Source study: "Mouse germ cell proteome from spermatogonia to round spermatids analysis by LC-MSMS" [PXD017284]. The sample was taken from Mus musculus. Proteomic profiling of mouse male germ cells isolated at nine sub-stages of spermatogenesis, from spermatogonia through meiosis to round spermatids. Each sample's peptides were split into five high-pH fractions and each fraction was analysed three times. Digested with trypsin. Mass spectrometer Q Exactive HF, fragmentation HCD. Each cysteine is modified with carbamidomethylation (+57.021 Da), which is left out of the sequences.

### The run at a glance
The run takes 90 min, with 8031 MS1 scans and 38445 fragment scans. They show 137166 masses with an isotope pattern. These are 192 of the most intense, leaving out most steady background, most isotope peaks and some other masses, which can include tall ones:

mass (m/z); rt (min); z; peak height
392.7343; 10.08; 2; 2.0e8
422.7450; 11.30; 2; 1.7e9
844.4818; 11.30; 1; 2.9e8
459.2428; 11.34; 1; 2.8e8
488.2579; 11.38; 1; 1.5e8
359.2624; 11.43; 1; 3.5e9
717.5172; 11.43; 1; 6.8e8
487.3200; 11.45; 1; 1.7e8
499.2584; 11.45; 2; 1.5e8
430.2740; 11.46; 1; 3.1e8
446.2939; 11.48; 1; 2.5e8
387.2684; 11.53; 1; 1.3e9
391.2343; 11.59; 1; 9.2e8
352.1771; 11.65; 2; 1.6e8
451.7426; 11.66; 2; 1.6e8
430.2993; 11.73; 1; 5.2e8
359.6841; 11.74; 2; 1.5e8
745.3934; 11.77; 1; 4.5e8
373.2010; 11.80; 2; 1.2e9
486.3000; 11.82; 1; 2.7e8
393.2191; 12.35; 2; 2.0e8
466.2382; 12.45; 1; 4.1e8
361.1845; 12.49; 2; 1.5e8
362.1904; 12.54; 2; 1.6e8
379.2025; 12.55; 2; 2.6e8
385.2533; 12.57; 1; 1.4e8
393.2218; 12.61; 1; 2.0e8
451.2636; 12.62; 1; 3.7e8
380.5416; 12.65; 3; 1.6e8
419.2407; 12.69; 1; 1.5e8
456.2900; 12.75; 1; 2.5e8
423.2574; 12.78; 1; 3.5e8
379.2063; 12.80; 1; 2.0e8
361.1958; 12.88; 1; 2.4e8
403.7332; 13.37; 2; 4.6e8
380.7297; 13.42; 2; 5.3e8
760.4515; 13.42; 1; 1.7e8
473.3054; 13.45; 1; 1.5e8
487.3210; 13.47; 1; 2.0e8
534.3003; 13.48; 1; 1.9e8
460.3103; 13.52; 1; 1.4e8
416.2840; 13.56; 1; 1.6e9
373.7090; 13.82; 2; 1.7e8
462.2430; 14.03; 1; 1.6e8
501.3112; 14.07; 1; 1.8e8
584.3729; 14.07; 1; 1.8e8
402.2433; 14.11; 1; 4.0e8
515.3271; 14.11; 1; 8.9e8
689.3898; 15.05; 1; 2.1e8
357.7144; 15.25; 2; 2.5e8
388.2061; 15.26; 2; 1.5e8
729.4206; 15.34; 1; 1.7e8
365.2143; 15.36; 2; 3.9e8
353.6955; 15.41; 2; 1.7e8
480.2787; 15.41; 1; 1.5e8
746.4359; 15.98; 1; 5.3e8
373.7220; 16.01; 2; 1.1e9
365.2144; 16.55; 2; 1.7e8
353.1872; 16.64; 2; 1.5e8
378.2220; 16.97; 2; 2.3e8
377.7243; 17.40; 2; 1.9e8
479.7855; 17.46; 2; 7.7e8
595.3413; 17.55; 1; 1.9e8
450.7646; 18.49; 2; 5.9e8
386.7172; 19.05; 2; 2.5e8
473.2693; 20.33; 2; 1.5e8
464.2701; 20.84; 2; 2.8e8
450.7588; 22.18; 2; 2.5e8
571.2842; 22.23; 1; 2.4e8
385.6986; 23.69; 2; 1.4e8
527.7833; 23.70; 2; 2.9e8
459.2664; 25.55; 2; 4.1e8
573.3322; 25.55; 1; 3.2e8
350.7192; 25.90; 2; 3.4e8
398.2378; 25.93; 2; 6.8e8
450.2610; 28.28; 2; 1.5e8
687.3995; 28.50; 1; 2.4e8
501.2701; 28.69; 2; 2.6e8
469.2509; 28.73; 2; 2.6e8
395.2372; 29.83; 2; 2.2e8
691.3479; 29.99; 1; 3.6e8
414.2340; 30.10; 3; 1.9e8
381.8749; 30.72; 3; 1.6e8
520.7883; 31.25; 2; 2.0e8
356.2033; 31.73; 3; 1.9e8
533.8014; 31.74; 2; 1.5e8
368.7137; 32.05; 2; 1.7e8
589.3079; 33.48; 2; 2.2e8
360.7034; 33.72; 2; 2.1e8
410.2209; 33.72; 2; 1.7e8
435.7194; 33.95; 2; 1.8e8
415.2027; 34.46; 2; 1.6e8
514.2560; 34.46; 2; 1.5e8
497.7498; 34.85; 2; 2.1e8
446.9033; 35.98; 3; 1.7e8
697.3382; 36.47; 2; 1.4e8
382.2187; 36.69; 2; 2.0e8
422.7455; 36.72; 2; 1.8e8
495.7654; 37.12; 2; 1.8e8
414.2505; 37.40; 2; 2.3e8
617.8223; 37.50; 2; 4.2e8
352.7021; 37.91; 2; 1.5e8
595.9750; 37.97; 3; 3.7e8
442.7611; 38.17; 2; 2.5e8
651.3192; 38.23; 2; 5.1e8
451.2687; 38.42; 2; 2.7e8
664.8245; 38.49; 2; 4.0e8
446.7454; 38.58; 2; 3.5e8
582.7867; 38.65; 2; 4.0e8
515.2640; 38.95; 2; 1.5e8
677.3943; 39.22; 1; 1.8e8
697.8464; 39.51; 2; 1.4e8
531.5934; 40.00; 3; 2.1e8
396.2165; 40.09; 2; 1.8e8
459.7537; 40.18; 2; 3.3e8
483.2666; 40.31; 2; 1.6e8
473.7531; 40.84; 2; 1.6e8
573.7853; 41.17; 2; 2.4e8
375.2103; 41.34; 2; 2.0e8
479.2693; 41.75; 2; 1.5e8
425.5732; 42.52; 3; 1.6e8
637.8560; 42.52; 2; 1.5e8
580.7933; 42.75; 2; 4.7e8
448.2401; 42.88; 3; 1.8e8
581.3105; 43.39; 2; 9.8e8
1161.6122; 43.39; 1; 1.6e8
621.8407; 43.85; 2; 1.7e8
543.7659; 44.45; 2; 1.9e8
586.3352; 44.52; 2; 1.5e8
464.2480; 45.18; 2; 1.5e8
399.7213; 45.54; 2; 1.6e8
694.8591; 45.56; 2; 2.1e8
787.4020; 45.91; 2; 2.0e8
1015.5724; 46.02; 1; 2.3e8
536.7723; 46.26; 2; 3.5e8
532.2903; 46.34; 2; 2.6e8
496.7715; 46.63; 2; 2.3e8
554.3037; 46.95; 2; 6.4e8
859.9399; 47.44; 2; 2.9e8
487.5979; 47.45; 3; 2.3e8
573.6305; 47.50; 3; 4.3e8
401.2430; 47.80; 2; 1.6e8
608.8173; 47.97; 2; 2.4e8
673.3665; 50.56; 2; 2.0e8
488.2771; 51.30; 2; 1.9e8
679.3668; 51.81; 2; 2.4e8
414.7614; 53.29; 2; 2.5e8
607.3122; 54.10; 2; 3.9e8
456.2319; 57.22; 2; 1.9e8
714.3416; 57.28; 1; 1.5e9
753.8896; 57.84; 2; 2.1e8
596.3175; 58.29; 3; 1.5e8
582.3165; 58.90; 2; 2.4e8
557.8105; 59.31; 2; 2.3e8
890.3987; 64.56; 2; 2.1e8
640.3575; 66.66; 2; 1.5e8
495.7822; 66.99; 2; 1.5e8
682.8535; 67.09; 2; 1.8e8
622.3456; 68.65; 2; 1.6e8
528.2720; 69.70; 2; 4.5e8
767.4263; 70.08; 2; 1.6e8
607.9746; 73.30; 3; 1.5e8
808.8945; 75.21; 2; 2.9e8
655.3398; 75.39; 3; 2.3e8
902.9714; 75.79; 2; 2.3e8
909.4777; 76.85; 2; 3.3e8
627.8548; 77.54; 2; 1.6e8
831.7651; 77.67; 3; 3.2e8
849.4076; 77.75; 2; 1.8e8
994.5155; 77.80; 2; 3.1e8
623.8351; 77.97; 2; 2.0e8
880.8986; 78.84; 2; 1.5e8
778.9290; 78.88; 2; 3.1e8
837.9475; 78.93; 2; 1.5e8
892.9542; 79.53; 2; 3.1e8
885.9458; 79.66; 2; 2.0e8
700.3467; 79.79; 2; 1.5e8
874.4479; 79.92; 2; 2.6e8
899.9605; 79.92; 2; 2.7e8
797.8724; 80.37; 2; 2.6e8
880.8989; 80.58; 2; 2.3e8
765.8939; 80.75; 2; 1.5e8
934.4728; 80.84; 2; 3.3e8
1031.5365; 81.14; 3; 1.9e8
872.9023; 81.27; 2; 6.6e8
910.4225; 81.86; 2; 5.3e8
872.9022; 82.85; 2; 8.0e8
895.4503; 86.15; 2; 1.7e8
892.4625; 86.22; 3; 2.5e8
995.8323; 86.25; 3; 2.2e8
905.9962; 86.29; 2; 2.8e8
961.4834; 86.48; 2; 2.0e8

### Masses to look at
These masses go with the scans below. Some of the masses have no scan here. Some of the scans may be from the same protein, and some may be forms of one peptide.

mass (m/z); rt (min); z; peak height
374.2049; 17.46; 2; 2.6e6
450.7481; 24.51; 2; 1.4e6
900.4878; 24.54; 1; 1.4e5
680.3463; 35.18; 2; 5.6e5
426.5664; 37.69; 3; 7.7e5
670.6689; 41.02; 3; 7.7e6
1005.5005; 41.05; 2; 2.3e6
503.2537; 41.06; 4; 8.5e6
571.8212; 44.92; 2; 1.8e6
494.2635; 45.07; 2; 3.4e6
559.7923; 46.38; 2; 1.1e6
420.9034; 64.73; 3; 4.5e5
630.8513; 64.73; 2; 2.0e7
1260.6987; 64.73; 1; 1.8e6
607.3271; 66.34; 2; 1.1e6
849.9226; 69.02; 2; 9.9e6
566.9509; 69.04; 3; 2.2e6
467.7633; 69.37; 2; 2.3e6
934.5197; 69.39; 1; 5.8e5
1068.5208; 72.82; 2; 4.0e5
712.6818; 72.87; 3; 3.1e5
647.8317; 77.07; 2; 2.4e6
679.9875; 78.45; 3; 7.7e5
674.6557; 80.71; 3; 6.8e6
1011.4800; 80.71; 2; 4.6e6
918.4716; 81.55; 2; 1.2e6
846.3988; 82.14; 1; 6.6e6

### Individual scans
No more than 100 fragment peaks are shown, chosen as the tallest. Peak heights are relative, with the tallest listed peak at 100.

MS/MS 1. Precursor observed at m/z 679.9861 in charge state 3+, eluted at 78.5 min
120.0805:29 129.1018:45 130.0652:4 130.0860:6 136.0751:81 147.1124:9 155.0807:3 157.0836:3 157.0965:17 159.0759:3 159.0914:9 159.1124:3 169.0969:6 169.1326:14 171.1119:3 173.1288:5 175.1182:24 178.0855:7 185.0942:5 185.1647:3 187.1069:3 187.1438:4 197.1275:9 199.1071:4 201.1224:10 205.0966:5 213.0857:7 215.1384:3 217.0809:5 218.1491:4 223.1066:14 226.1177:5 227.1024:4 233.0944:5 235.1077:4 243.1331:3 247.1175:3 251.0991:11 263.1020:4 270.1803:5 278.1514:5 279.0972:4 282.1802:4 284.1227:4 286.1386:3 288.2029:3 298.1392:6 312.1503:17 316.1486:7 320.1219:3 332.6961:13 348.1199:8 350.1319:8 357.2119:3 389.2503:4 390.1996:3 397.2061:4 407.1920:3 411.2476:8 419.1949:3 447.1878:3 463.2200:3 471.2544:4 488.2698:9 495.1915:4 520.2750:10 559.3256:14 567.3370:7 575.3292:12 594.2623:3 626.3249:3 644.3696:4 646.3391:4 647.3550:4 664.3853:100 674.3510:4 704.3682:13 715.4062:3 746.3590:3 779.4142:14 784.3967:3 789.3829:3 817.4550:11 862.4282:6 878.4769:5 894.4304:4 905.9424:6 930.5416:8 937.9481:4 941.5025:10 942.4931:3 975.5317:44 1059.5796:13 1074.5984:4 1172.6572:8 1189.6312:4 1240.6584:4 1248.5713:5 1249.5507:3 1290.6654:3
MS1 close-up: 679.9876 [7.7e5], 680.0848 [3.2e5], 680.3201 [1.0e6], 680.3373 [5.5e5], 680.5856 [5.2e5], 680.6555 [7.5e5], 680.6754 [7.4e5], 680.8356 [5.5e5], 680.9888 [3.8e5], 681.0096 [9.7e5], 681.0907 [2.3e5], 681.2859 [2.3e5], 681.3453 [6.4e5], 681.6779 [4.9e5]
Assignment: YSSM[Oxidation]EDHLEILEWTLR
Confidence: 99%
Source protein: DNA polymerase delta subunit 2 (Pold2, O35654)
Ions assigned: 136.0751 is imm(Y), 159.0914 is imm(W), 175.1182 is y1, 223.1066 is a2, 233.0944 is b2-H2O, 251.0991 is b2, 288.2029 is y2, 320.1219 is b3-H2O, 389.2503 is y3, 575.3292 is y4, 704.3682 is y5, 817.4550 is y6, 862.4282 is y14-CH4SO^2, 894.4304 is y14^2, 930.5416 is y7, 937.9481 is y15^2, 1059.5796 is y8, 1172.6572 is y9
Looks chimeric with: GVLSDFMTDVPVDPGVVHR (3+), giving 157.0965 is b2, 270.1803 is b3, 357.2119 is b4, 411.2476 is y3, 567.3370 is y5, 664.3853 is y6, 779.4142 is y7, 878.4769 is y8, 975.5317 is y9, 1074.5984 is y10, 1189.6312 is y11

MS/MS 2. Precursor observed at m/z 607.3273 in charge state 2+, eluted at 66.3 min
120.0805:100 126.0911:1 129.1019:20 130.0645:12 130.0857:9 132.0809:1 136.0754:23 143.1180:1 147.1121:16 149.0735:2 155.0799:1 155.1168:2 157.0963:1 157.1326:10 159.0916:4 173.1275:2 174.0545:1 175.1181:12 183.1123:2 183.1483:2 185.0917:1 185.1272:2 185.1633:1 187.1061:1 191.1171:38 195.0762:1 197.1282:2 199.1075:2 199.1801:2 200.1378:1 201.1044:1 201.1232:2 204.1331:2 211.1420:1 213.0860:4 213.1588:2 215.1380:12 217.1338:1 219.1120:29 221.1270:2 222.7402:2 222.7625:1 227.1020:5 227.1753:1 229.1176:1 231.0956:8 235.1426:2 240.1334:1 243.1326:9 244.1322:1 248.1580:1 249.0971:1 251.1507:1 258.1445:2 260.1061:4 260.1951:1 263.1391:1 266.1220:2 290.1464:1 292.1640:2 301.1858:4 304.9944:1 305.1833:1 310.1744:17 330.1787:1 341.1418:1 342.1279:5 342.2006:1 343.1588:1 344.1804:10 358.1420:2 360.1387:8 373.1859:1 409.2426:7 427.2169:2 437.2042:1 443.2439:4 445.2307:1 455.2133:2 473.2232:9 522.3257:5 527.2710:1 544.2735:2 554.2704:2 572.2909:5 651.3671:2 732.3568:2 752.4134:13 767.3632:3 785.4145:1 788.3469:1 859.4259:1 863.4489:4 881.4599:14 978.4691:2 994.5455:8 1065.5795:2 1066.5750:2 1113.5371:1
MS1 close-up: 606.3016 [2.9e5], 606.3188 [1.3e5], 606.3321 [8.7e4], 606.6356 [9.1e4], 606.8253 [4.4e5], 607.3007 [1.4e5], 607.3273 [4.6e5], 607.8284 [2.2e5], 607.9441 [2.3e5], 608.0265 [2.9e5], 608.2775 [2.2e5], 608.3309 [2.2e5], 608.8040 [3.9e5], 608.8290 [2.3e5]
Assignment: FAIETELVYK picked at isotope +1
Confidence: 99%
Source protein: ATPase MORC2A (Morc2a, Q69ZX6)
Ions assigned: 120.0805 is imm(F), 129.1019 is y1-H2O, 130.0857 is y1-NH3, 136.0754 is imm(Y), 147.1121 is y1, 157.1326 is int AI-CO, 185.1272 is int AI, 185.1633 is int LV-CO, 191.1171 is a2, 201.1044 is b2-H2O, 213.0860 is int ET-H2O, 213.1588 is int LV, 215.1380 is int IE-CO, 219.1120 is b2, 231.0956 is int ET, 235.1426 is int VY-CO, 243.1326 is int IE, 263.1391 is int VY, 292.1640 is y2-H2O, 310.1744 is y2, 342.1279 is int ETE-H2O, 342.2006 is int ELV, 344.1804 is int IET, 360.1387 is int ETE, 409.2426 is y3, 473.2232 is int IETE, 522.3257 is y4, 544.2735 is b5-H2O, 651.3671 is y5, 752.4134 is y6, 863.4489 is y7-H2O, 881.4599 is y7, 994.5455 is y8, 1065.5795 is y9, 1066.5750 is y9 13C

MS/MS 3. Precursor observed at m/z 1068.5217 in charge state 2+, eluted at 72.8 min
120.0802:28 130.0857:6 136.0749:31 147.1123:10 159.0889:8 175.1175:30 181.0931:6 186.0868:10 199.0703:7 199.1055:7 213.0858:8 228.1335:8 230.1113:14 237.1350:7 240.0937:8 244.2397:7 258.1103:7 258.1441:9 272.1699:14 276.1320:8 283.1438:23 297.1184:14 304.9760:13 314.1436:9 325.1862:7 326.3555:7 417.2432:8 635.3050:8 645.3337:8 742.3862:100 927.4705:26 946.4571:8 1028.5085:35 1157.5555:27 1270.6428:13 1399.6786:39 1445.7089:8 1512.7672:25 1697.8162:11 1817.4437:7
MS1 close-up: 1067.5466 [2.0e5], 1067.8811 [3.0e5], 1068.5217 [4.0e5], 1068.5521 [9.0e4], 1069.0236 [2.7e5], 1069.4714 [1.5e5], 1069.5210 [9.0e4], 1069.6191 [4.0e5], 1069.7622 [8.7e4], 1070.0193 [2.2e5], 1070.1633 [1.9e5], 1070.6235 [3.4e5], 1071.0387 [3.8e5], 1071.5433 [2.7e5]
Assignment: YFQGQIELETGQPPMELR
Confidence: 99%
Source protein: FAST kinase domain-containing protein 5, mitochondrial (Fastkd5, Q7TMV3)
Ions assigned: 120.0802 is imm(F), 136.0749 is imm(Y), 175.1175 is y1, 186.0868 is int QG, 276.1320 is int FQ, 283.1438 is a2, 314.1436 is int QGQ, 417.2432 is y3, 645.3337 is y5, 742.3862 is y6, 927.4705 is y8, 1028.5085 is y9, 1157.5555 is y10, 1270.6428 is y11, 1399.6786 is y12, 1512.7672 is y13

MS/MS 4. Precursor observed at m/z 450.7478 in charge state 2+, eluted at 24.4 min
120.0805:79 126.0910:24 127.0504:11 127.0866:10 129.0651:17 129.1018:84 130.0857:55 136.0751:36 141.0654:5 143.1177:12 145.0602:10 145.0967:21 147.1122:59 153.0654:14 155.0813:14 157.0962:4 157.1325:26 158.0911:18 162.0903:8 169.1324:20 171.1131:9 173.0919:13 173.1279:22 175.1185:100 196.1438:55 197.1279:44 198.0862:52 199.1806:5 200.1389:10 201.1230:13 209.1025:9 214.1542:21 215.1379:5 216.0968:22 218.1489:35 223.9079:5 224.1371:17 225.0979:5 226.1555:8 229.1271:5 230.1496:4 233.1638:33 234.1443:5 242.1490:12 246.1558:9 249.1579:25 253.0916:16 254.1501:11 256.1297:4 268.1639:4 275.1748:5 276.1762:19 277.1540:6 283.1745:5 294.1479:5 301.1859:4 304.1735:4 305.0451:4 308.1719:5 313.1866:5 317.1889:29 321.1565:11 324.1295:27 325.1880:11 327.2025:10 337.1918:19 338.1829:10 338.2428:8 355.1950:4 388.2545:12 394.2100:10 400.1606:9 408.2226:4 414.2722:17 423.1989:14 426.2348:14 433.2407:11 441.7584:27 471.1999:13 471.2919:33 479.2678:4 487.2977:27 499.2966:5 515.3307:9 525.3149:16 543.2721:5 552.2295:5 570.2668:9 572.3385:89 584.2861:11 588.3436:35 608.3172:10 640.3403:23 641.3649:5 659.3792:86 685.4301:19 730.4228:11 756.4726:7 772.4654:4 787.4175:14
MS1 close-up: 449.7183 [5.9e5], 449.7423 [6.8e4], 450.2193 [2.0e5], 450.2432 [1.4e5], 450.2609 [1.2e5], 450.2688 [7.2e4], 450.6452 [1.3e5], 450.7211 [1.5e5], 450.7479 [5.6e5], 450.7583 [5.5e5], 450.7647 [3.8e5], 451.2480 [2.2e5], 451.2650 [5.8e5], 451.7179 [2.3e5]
Assignment: LFDHAVAK
Confidence: 99%
Source protein: Long-chain-fatty-acid--CoA ligase 4 (Acsl4, Q9QUJ7)
Ions assigned: 120.0805 is imm(F), 129.1018 is y1-H2O, 130.0857 is y1-NH3, 147.1122 is y1, 200.1389 is y2-H2O, 201.1230 is y2-NH3, 218.1489 is y2, 233.1638 is a2, 388.2545 is y4, 394.2100 is y7^2, 525.3149 is y5, 584.2861 is b5, 640.3403 is y6, 787.4175 is y7

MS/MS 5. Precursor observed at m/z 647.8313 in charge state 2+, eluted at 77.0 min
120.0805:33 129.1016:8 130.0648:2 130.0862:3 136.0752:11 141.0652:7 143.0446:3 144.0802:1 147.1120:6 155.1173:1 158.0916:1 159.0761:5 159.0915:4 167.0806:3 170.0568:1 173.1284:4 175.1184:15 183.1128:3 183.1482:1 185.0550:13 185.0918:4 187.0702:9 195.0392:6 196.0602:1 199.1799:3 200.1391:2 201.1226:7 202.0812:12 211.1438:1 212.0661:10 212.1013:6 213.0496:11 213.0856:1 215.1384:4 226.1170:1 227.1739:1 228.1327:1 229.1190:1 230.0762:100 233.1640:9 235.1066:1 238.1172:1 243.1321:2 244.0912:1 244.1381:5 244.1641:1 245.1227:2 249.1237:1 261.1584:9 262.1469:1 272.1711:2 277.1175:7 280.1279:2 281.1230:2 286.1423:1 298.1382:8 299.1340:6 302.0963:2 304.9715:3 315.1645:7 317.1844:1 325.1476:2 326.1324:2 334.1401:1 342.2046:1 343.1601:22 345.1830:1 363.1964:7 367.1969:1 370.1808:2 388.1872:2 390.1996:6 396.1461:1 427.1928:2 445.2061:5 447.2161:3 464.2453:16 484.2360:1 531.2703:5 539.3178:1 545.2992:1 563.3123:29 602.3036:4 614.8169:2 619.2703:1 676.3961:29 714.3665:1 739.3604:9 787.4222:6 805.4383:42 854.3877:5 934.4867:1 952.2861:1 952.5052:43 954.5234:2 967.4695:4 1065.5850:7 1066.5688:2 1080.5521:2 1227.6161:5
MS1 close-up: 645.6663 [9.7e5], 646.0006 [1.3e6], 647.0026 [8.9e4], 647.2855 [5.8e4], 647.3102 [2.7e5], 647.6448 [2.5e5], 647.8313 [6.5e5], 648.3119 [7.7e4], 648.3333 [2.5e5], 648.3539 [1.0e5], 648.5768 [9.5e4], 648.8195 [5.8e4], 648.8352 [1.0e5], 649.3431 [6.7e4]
Assignment: DNLFEIVTTSR
Confidence: 99%
Source protein: Pleckstrin homology domain-containing family A member 1 (Plekha1, Q8BUL6)
Ions assigned: 120.0805 is imm(F), 158.0916 is y1-NH3, 173.1284 is int VT-CO, 175.1184 is y1, 183.1128 is int VT-H2O, 200.1391 is int NL-CO, 201.1226 is int VT, 202.0812 is a2, 212.0661 is b2-H2O, 213.0496 is b2-NH3, 215.1384 is int EI-CO, 228.1327 is int NL, 230.0762 is b2, 233.1640 is int LF-CO, 243.1321 is int EI, 244.1381 is y2-H2O, 245.1227 is y2-NH3, 249.1237 is int FE-CO, 261.1584 is int LF, 262.1469 is y2, 277.1175 is int FE, 315.1645 is a3, 325.1476 is b3-H2O, 326.1324 is b3-NH3, 343.1601 is b3, 345.1830 is y3-H2O, 363.1964 is y3, 390.1996 is int LFE, 447.2161 is y4-NH3, 464.2453 is y4, 545.2992 is y5-H2O, 563.3123 is y5, 619.2703 is b5, 676.3961 is y6, 787.4222 is y7-H2O, 805.4383 is y7, 934.4867 is y8-H2O, 952.5052 is y8, 1065.5850 is y9

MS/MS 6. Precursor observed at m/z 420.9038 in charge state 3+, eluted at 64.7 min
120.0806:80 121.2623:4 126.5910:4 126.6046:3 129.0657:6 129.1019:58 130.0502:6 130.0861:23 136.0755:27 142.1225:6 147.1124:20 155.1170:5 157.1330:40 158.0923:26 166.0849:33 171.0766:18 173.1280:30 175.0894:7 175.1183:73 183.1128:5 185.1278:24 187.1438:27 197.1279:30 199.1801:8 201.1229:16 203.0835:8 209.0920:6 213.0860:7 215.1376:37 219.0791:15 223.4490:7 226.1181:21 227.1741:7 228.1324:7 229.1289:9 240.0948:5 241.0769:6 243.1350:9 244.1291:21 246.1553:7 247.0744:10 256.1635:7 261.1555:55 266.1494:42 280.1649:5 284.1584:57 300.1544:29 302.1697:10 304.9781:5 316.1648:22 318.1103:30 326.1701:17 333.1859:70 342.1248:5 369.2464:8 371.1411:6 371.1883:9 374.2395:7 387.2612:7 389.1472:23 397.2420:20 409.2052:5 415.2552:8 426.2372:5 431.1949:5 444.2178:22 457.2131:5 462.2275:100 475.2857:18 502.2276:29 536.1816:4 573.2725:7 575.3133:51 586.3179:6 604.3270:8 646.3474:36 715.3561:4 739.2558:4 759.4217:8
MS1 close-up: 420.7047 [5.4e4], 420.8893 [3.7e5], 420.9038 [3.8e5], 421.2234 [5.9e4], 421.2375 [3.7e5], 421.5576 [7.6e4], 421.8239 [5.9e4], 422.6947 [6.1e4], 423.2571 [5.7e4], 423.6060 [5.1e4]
Assignment: LTSLLEETLNK
Confidence: 99%
Source protein: Nuclear receptor-binding protein (Nrbp1, Q99J45)
Ions assigned: 129.1019 is y1-H2O, 130.0861 is y1-NH3, 147.1124 is y1, 187.1438 is a2, 197.1279 is b2-H2O, 215.1376 is b2, 244.1291 is y2-NH3, 261.1555 is y2, 284.1584 is b3-H2O, 302.1697 is b3, 374.2395 is y3, 387.2612 is a4, 397.2420 is b4-H2O, 415.2552 is b4, 475.2857 is y4, 586.3179 is y5-H2O, 604.3270 is y5, 715.3561 is y6-H2O

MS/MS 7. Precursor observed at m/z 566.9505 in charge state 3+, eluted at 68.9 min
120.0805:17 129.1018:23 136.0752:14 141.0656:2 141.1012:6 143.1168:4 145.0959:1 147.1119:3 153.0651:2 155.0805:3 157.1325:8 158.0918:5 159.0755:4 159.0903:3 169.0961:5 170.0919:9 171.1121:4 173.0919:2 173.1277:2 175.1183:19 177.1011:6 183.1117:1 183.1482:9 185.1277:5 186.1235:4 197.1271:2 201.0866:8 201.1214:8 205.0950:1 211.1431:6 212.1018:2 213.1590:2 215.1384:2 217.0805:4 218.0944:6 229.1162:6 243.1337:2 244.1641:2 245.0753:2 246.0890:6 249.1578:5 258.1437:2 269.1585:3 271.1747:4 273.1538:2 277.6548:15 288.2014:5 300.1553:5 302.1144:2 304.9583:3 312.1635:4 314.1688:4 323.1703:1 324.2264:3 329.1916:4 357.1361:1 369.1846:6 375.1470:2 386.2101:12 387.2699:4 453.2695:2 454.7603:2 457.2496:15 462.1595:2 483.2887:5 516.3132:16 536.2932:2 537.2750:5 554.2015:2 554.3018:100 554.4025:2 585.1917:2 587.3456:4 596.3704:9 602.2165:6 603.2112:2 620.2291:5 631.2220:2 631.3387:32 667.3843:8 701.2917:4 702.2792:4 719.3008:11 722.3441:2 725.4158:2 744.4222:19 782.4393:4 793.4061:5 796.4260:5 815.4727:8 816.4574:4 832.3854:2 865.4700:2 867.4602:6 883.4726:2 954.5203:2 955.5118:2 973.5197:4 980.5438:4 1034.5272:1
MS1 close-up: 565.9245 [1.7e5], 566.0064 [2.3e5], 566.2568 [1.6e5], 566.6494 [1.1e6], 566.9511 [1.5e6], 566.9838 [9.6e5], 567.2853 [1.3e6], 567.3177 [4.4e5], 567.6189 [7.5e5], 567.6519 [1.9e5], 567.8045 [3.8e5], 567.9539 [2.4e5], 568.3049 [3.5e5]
Assignment: NMDTSAVLAEIPAGPGR
Confidence: 99%
Source protein: Nuclear receptor-binding protein (Nrbp1, Q99J45)
Ions assigned: 141.0656 is int SA-H2O, 141.1012 is int PA-CO, 143.1168 is int AV-CO, 155.0805 is int GP, 157.1325 is int LA-CO, 158.0918 is y1-NH3, 159.0755 is int SA, 169.0961 is int PA, 171.1121 is int AV, 173.0919 is int AE-CO, 175.1183 is y1, 183.1482 is int IP-CO, 185.1277 is int LA, 201.0866 is int AE, 211.1431 is int IP, 212.1018 is int GPG, 213.1590 is int VL, 215.1384 is int EI-CO, 217.0805 is int DT, 218.0944 is a2, 243.1337 is int EI, 246.0890 is b2, 258.1437 is int SAV, 277.6548 is y6^2, 312.1635 is y3-NH3, 314.1688 is int LAE, 323.1703 is int PAGP, 329.1916 is y3, 369.1846 is y4-NH3, 375.1470 is int DTSA, 386.2101 is y4, 457.2496 is y5, 462.1595 is b4, 537.2750 is y6-NH3, 554.3018 is y6, 602.2165 is b6-H2O, 603.2112 is b6-NH3, 620.2291 is b6, 667.3843 is y7, 701.2917 is b7-H2O, 702.2792 is b7-NH3, 719.3008 is b7, 796.4260 is y8, 832.3854 is b8, 867.4602 is y9, 980.5438 is y10
Looks chimeric with: SGKPILEGTALDEVLR (3+), giving 273.1538 is b3, 288.2014 is y2, 387.2699 is y3, 483.2887 is b5, 516.3132 is y4, 596.3704 is b6, 631.3387 is y5, 725.4158 is b7, 744.4222 is y6, 782.4393 is b8, 954.5203 is b10, 973.5197 is y9

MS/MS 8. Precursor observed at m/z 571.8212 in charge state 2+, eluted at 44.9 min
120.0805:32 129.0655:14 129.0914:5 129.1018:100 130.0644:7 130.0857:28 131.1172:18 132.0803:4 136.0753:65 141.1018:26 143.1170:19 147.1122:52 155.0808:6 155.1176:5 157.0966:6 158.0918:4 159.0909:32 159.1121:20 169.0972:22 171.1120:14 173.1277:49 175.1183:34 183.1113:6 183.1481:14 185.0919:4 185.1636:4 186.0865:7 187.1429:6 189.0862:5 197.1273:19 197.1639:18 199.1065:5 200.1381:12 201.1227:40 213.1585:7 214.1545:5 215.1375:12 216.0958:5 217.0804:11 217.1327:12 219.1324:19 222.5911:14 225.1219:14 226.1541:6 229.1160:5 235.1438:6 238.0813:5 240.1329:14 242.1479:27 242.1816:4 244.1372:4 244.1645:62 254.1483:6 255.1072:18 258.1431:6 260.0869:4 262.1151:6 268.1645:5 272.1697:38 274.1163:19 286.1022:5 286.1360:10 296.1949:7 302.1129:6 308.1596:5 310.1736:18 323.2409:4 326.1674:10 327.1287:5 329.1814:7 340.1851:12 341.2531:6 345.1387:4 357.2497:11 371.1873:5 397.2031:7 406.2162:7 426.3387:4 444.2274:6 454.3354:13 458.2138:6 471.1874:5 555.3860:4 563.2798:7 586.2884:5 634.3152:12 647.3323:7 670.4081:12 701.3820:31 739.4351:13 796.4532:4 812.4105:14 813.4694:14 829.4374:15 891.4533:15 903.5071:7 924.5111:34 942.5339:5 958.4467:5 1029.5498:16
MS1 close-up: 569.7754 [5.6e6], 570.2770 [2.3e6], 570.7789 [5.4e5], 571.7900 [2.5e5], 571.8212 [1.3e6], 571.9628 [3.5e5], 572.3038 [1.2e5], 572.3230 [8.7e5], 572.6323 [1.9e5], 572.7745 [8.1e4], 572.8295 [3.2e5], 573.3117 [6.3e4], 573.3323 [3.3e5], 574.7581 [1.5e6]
Assignment: LSLQESQLPK
Confidence: 99%
Source protein: Pleckstrin homology domain-containing family A member 1 (Plekha1, Q8BUL6)
Ions assigned: 129.1018 is y1-H2O, 130.0857 is y1-NH3, 147.1122 is y1, 173.1277 is a2, 183.1113 is b2-H2O, 201.1227 is b2, 226.1541 is y2-H2O, 244.1645 is y2, 296.1949 is b3-H2O, 327.1287 is int QES-H2O, 329.1814 is int SLQ, 345.1387 is int QES, 357.2497 is y3, 406.2162 is y7-H2O^2, 701.3820 is y6, 812.4105 is y7-NH3, 829.4374 is y7, 924.5111 is y8-H2O, 1029.5498 is y9

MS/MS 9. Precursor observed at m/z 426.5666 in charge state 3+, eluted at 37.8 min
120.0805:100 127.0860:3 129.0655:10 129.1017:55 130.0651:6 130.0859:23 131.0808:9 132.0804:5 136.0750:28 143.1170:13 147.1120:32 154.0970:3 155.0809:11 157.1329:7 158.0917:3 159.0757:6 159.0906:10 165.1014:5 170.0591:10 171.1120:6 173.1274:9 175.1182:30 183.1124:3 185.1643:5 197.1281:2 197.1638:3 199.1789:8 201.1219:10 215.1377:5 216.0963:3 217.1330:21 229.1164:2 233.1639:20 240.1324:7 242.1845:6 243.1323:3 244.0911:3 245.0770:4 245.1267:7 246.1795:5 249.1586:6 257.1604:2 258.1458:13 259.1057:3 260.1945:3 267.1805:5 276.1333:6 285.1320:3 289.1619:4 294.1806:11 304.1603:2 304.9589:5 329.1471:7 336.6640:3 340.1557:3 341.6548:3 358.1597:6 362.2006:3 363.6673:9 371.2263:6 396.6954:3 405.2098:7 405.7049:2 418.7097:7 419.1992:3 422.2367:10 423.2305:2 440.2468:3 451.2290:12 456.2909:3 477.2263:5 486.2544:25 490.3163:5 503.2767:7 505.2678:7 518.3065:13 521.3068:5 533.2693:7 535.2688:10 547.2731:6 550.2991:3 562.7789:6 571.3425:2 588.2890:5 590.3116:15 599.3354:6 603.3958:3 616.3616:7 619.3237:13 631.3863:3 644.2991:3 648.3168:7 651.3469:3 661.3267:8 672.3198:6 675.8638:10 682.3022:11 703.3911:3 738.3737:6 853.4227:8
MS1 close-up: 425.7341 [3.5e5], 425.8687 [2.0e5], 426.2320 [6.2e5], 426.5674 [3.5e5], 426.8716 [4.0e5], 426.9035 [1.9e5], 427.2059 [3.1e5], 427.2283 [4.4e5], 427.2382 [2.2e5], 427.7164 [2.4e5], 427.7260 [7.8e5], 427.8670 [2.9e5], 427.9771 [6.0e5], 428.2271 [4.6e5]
Assignment: KLEDLQQFQK picked at isotope +1
Confidence: 99%
Source protein: YEATS domain-containing protein 2 (Yeats2, Q3TUF7)
Ions assigned: 120.0805 is imm(F), 129.1017 is y1-H2O, 130.0859 is y1-NH3, 147.1120 is y1, 242.1845 is b2, 257.1604 is y2-H2O, 258.1458 is y2-NH3, 358.1597 is int LED, 371.2263 is b3, 405.2098 is y3-NH3, 422.2367 is y3, 486.2544 is b4, 533.2693 is y4-NH3, 550.2991 is y4, 571.3425 is a5, 599.3354 is b5, 661.3267 is y5-NH3

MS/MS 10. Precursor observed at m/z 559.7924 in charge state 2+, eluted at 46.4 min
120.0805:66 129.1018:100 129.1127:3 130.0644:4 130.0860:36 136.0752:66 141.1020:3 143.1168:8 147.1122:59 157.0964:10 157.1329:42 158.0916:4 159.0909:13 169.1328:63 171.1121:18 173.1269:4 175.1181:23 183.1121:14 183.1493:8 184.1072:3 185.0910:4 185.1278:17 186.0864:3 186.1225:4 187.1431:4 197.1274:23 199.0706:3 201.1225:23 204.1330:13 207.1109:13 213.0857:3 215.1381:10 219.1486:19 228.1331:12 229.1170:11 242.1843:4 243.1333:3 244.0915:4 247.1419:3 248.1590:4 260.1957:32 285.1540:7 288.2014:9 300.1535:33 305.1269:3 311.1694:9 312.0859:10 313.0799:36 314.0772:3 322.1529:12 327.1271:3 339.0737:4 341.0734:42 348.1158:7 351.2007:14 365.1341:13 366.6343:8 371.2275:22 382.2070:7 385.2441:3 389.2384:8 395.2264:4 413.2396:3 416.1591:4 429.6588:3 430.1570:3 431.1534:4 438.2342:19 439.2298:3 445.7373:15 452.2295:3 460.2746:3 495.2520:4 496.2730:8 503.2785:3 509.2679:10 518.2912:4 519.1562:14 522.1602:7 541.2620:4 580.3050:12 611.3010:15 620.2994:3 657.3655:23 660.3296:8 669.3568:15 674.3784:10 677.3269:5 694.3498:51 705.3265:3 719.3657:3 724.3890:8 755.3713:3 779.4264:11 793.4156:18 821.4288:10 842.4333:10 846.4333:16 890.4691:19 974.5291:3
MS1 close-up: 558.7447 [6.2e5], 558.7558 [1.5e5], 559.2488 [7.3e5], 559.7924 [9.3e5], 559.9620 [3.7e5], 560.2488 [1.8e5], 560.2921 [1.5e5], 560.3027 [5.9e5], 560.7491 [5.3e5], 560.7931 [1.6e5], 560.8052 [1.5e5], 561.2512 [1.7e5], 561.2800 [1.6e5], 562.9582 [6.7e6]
Assignment: LDPVNAASFGK
Confidence: 99%
Source protein: Transcription factor RFX3 (Rfx3, P48381)
Ions assigned: 120.0805 is imm(F), 129.1018 is y1-H2O, 130.0860 is y1-NH3, 147.1122 is y1, 186.1225 is y2-H2O, 201.1225 is a2, 204.1330 is y2, 229.1170 is b2, 285.1540 is int VNA, 311.1694 is int PVN, 351.2007 is y3, 382.2070 is int PVNA, 438.2342 is y4, 445.7373 is y9^2, 509.2679 is y5, 580.3050 is y6, 677.3269 is y7-NH3, 694.3498 is y7, 793.4156 is y8, 890.4691 is y9

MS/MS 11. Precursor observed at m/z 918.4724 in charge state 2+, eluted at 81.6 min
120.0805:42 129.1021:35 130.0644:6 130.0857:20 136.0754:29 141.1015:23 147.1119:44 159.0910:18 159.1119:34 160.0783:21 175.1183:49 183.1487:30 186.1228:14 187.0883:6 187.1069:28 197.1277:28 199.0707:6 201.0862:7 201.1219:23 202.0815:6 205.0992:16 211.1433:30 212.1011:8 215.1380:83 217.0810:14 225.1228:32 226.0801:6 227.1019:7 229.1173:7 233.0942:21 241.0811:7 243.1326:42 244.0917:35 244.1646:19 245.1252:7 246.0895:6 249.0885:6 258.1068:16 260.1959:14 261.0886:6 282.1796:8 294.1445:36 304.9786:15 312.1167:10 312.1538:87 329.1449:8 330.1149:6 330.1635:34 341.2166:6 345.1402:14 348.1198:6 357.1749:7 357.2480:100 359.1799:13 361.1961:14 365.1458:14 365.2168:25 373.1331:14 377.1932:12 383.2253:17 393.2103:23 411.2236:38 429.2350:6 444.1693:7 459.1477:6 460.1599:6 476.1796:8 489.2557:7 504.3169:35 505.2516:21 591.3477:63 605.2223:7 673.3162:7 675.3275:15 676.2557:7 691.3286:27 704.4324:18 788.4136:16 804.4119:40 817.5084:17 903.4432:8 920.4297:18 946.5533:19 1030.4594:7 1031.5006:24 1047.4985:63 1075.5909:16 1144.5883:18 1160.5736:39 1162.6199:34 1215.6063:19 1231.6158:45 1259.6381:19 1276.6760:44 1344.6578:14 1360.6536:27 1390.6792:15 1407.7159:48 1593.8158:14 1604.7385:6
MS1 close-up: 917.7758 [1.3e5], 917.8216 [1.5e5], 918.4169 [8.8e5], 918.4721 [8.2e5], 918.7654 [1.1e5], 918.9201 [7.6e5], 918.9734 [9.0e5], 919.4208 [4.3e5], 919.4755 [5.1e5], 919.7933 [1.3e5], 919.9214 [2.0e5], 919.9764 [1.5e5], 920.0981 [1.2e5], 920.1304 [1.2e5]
Assignment: ELSVMNSEELISFPLK
Confidence: 99%
Source protein: ATPase MORC2A (Morc2a, Q69ZX6)
Ions assigned: 120.0805 is imm(F), 129.1021 is y1-H2O, 130.0857 is y1-NH3, 147.1119 is y1, 159.1119 is int SV-CO, 183.1487 is int PL-CO, 187.1069 is int SV, 199.0707 is int SE-H2O, 201.1219 is int LS, 202.0815 is int NS, 211.1433 is int PL, 215.1380 is a2, 217.0810 is int SE, 225.1228 is b2-H2O, 243.1326 is b2, 245.1252 is int FP, 246.0895 is int MN, 260.1959 is y2, 312.1538 is b3-H2O, 330.1635 is b3, 357.2480 is y3, 411.2236 is b4-H2O, 429.2350 is b4, 504.3169 is y4, 591.3477 is y5, 704.4324 is y6, 788.4136 is y14-H2O^2, 817.5084 is y7, 946.5533 is y8, 1075.5909 is y9, 1162.6199 is y10, 1259.6381 is y11-NH3, 1276.6760 is y11, 1390.6792 is y12-NH3, 1407.7159 is y12, 1593.8158 is y14

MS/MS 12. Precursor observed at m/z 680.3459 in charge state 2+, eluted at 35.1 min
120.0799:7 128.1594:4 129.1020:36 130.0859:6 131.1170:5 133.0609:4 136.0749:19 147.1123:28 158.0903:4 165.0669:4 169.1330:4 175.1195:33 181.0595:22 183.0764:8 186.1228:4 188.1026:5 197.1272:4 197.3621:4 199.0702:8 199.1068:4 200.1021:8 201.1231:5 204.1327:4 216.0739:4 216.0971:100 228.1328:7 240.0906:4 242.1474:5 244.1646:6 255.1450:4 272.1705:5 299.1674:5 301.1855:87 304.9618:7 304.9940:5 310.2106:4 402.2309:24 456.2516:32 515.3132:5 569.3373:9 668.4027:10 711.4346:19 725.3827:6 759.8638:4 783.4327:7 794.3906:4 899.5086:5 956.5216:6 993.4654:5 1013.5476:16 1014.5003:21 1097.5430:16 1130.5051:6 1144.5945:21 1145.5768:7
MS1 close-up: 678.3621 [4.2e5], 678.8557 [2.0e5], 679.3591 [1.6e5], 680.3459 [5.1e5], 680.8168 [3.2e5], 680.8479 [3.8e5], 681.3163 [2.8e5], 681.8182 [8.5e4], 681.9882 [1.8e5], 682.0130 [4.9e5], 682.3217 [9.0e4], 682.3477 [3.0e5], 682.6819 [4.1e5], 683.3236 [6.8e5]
Assignment: SQMGGSTPVLTPGK
Confidence: 99%
Source protein: Splicing factor 3B subunit 1 (Sf3b1, Q99NB9)
Ions assigned: 129.1020 is y1-H2O, 130.0859 is y1-NH3, 147.1123 is y1, 169.1330 is int PV-CO, 186.1228 is y2-H2O, 188.1026 is a2, 197.1272 is int PV, 199.0702 is b2-NH3, 199.1068 is int TP, 204.1327 is y2, 216.0971 is b2, 301.1855 is y3, 310.2106 is int PVL, 402.2309 is y4, 515.3132 is y5, 711.4346 is y7, 899.5086 is y9, 956.5216 is y10, 1013.5476 is y11, 1144.5945 is y12

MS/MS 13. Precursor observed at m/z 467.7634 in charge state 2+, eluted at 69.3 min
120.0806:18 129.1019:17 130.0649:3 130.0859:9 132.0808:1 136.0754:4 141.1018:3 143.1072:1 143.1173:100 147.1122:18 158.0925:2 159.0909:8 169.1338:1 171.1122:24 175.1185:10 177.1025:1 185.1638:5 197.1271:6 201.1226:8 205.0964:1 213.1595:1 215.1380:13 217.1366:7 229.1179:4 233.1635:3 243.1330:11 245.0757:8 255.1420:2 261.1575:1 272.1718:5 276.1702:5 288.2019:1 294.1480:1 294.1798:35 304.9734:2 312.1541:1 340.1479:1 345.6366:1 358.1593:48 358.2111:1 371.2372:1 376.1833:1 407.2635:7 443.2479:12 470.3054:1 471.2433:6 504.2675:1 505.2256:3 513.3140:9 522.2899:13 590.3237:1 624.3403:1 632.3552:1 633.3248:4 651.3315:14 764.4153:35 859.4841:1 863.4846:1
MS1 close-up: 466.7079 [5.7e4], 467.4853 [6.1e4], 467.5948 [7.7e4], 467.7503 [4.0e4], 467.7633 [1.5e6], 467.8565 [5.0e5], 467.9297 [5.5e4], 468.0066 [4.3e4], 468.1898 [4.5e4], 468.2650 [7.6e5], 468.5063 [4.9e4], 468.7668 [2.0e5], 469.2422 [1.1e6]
Assignment: AVLEDIFK
Confidence: 99%
Source protein: Peptidyl-prolyl cis-trans isomerase FKBP7 (Fkbp7, O54998)
Ions assigned: 120.0806 is imm(F), 129.1019 is y1-H2O, 130.0859 is y1-NH3, 143.1173 is a2, 147.1122 is y1, 171.1122 is b2, 185.1638 is int VL-CO, 201.1226 is int DI-CO, 213.1595 is int VL, 215.1380 is int LE-CO, 229.1179 is int DI, 233.1635 is int IF-CO, 243.1330 is int LE, 245.0757 is int ED, 261.1575 is int IF, 276.1702 is y2-H2O, 294.1798 is y2, 340.1479 is int LED-H2O, 358.1593 is int LED, 376.1833 is int DIF, 407.2635 is y3, 471.2433 is int LEDI, 505.2256 is int EDIF, 522.2899 is y4, 633.3248 is y5-H2O, 651.3315 is y5, 764.4153 is y6, 863.4846 is y7

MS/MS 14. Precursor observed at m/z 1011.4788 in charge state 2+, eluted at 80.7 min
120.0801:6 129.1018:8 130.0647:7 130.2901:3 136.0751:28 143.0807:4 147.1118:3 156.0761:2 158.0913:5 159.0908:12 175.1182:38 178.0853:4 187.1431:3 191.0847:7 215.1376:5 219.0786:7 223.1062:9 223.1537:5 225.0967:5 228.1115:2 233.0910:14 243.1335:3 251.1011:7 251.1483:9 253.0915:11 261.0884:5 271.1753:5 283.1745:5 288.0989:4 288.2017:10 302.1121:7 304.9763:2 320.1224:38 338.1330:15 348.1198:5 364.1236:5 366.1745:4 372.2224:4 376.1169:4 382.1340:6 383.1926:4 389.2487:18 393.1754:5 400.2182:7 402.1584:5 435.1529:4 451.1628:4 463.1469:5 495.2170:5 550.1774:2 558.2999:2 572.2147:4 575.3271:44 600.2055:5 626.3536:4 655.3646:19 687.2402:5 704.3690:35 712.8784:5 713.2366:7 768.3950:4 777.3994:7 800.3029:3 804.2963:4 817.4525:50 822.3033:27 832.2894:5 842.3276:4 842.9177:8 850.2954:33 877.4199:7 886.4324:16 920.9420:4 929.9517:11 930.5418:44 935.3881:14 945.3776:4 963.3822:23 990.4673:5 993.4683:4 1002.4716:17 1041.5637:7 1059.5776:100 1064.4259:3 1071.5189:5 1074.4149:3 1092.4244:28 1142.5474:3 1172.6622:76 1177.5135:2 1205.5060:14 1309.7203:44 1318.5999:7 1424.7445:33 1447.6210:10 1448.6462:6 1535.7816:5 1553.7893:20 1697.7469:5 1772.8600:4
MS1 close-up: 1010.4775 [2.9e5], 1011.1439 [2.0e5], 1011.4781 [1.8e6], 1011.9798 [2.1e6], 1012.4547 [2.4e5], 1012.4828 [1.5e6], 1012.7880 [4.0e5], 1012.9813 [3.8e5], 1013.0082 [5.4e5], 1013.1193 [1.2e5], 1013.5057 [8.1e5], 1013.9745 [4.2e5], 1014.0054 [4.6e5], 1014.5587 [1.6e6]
Relative to scan 1, this peptide measures about 15.99 Da lighter. The peaks in common include that scan's y2, y3, y4, y5, y6, y7, y8 and y9. Moved by the same mass, divided by the ion's charge: scan 1's y14^2 to 886.4324, y15^2 to 929.9517.
Assignment: YSSMEDHLEILEWTLR
Confidence: 99%
Source protein: DNA polymerase delta subunit 2 (Pold2, O35654)
Ions assigned: 136.0751 is imm(Y), 158.0913 is y1-NH3, 159.0908 is imm(W), 175.1182 is y1, 187.1431 is int TL-CO, 191.0847 is int SM-CO, 215.1376 is int TL, 219.0786 is int SM, 223.1062 is a2, 223.1537 is int HL-CO, 225.0967 is int DH-CO, 233.0910 is b2-H2O, 243.1335 is int LE, 251.1011 is b2, 251.1483 is int HL, 253.0915 is int DH, 261.0884 is int ME, 271.1753 is y2-NH3, 288.2017 is y2, 320.1224 is b3-H2O, 338.1330 is b3, 348.1198 is int SME, 364.1236 is int EDH-H2O, 366.1745 is int DHL, 372.2224 is y3-NH3, 376.1169 is int MED, 382.1340 is int EDH, 389.2487 is y3, 435.1529 is int SSME, 451.1628 is b4-H2O, 463.1469 is int SMED, 495.2170 is int EDHL, 558.2999 is y4-NH3, 575.3271 is y4, 655.3646 is y10^2, 704.3690 is y5, 712.8784 is y11^2, 713.2366 is b6, 768.3950 is y12-H2O^2, 777.3994 is y12^2, 817.4525 is y6, 822.3033 is a7, 832.2894 is b7-H2O, 842.9177 is y13^2, 850.2954 is b7, 877.4199 is y14-H2O^2, 886.4324 is y14^2, 920.9420 is y15-H2O^2, 929.9517 is y15^2, 930.5418 is y7, 935.3881 is a8, 945.3776 is b8-H2O, 963.3822 is b8, 1002.4716 is precursor-H2O^2, 1041.5637 is y8-H2O, 1059.5776 is y8, 1064.4259 is a9, 1074.4149 is b9-H2O, 1092.4244 is b9, 1172.6622 is y9, 1177.5135 is a10, 1205.5060 is b10, 1309.7203 is y10, 1318.5999 is b11, 1424.7445 is y11, 1447.6210 is b12, 1535.7816 is y12-H2O, 1553.7893 is y12

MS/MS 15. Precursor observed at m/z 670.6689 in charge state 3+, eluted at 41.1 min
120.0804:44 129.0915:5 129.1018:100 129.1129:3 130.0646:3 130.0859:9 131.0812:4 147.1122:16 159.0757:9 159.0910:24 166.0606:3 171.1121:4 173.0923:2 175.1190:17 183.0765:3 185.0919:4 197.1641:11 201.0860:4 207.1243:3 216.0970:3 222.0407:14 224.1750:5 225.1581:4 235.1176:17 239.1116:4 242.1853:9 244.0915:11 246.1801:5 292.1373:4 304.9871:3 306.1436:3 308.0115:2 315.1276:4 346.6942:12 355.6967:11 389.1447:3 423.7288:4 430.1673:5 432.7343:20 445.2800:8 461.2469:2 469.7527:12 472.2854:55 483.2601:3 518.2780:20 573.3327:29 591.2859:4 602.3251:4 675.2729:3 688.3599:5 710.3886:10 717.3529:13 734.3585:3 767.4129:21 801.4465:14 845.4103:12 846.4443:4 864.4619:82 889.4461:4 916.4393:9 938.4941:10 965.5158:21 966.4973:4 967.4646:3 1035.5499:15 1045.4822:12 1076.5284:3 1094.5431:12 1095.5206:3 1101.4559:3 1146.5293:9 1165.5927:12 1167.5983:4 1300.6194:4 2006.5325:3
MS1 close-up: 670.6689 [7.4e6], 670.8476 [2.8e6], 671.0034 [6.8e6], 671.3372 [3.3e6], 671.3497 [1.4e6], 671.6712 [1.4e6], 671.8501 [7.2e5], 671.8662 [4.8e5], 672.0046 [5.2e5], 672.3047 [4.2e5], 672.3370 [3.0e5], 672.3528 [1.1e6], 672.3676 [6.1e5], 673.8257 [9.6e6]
Assignment: KLSSWDQAETPGHTPSLR
Confidence: 99%
Source protein: Splicing factor 3B subunit 1 (Sf3b1, Q99NB9)
Ions assigned: 129.1129 is imm(R), 159.0910 is imm(W), 173.0923 is int AE-CO, 175.1190 is y1, 183.0765 is int AE-H2O, 185.0919 is int PS, 201.0860 is int AE, 216.0970 is int DQ-CO, 224.1750 is b2-H2O, 225.1581 is b2-NH3, 239.1116 is int HT, 242.1853 is b2, 244.0915 is int DQ, 292.1373 is int PGH, 315.1276 is int DQA, 346.6942 is y6-H2O^2, 355.6967 is y6^2, 389.1447 is int SWD, 423.7288 is y8-H2O^2, 430.1673 is int WDQ, 432.7343 is y8^2, 472.2854 is y4, 483.2601 is y9^2, 573.3327 is y5, 602.3251 is b5, 710.3886 is y6, 717.3529 is b6, 767.4129 is y7, 845.4103 is b7, 846.4443 is y8-H2O, 864.4619 is y8, 916.4393 is b8, 965.5158 is y9, 1045.4822 is b9, 1076.5284 is y10-H2O, 1094.5431 is y10, 1146.5293 is b10, 1165.5927 is y11, 1300.6194 is b12
Looks chimeric with: SAFPHLQDAQVK (2+), giving 147.1122 is y1, 159.0757 is b2, 246.1801 is y2, 306.1436 is b3, 688.3599 is y6, 801.4465 is y7, 938.4941 is y8, 967.4646 is b9, 1035.5499 is y9, 1095.5206 is b10

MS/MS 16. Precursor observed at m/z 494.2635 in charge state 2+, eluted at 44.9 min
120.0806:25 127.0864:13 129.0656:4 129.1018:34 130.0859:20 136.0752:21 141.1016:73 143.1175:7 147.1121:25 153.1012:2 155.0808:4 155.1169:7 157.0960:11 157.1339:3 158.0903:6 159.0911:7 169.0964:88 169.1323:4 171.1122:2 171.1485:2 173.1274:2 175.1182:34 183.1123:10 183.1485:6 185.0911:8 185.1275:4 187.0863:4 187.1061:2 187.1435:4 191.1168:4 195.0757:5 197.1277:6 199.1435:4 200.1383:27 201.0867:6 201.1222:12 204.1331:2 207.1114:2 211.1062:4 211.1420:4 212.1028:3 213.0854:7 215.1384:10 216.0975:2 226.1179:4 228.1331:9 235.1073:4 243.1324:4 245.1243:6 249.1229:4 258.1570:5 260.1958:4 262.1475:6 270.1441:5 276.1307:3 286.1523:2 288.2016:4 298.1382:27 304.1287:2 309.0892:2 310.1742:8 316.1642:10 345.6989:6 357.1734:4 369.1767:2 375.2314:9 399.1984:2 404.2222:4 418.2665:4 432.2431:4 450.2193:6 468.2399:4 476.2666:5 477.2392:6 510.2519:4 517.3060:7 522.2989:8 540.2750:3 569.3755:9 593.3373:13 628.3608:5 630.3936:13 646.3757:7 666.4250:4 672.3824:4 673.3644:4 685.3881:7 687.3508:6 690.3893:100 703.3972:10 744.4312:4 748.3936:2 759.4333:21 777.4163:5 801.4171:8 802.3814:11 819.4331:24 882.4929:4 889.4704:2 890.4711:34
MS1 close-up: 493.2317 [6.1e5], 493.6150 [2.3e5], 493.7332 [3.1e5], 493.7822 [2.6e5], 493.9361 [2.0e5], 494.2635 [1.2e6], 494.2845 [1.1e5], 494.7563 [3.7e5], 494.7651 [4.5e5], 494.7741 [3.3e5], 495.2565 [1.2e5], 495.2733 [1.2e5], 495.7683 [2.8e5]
Assignment: none found

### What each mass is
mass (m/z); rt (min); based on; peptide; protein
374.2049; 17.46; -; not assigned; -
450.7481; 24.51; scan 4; LFDHAVAK; Acsl4
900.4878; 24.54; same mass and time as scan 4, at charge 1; LFDHAVAK; Acsl4
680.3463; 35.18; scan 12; SQMGGSTPVLTPGK; Sf3b1
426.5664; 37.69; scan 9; KLEDLQQFQK picked at isotope +1; Yeats2
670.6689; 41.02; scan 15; KLSSWDQAETPGHTPSLR; Sf3b1
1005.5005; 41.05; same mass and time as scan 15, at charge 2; KLSSWDQAETPGHTPSLR; Sf3b1
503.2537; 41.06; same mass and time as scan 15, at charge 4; KLSSWDQAETPGHTPSLR; Sf3b1
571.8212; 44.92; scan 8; LSLQESQLPK; Plekha1
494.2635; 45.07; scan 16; not assigned; -
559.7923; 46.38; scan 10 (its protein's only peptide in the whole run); LDPVNAASFGK; Rfx3 (rests on one peptide)
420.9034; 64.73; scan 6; LTSLLEETLNK; Nrbp1
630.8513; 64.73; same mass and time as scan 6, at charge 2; LTSLLEETLNK; Nrbp1
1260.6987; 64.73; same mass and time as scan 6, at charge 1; LTSLLEETLNK; Nrbp1
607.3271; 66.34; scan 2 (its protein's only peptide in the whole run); FAIETELVYK picked at isotope +1; Morc2a (rests on one peptide)
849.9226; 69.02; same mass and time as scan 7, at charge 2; NMDTSAVLAEIPAGPGR; Nrbp1
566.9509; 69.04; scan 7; NMDTSAVLAEIPAGPGR; Nrbp1
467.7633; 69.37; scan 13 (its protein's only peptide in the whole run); AVLEDIFK; Fkbp7 (rests on one peptide)
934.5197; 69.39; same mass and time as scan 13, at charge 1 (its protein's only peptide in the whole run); AVLEDIFK; Fkbp7 (rests on one peptide)
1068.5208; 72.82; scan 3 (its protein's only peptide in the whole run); YFQGQIELETGQPPMELR; Fastkd5 (rests on one peptide)
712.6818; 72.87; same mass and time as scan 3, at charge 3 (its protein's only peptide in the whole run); YFQGQIELETGQPPMELR; Fastkd5 (rests on one peptide)
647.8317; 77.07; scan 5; DNLFEIVTTSR; Plekha1
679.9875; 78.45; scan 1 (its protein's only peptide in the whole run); YSSM[Oxidation]EDHLEILEWTLR; Pold2 (rests on one peptide)
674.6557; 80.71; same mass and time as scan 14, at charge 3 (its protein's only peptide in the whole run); YSSMEDHLEILEWTLR; Pold2 (rests on one peptide)
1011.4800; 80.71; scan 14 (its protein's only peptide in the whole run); YSSMEDHLEILEWTLR; Pold2 (rests on one peptide)
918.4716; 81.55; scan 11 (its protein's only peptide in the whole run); ELSVMNSEELISFPLK; Morc2a (rests on one peptide)
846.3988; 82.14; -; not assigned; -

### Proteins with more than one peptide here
- Scans 2 and 11: 2 peptides of ATPase MORC2A (Morc2a, Q69ZX6). These scans cover residues 165-174 and 931-946 of its 1030 residues.
- Scans 5 and 8: 2 peptides of Pleckstrin homology domain-containing family A member 1 (Plekha1, Q8BUL6). These scans cover residues 255-265 and 374-383 of its 383 residues.
- Scans 6 and 7: 2 peptides of Nuclear receptor-binding protein (Nrbp1, Q99J45). These scans cover residues 359-375 and 507-517 of its 535 residues.
- Scans 12 and 15: 2 peptides of Splicing factor 3B subunit 1 (Sf3b1, Q99NB9). These scans cover residues 214-231 and 344-357 of its 1304 residues.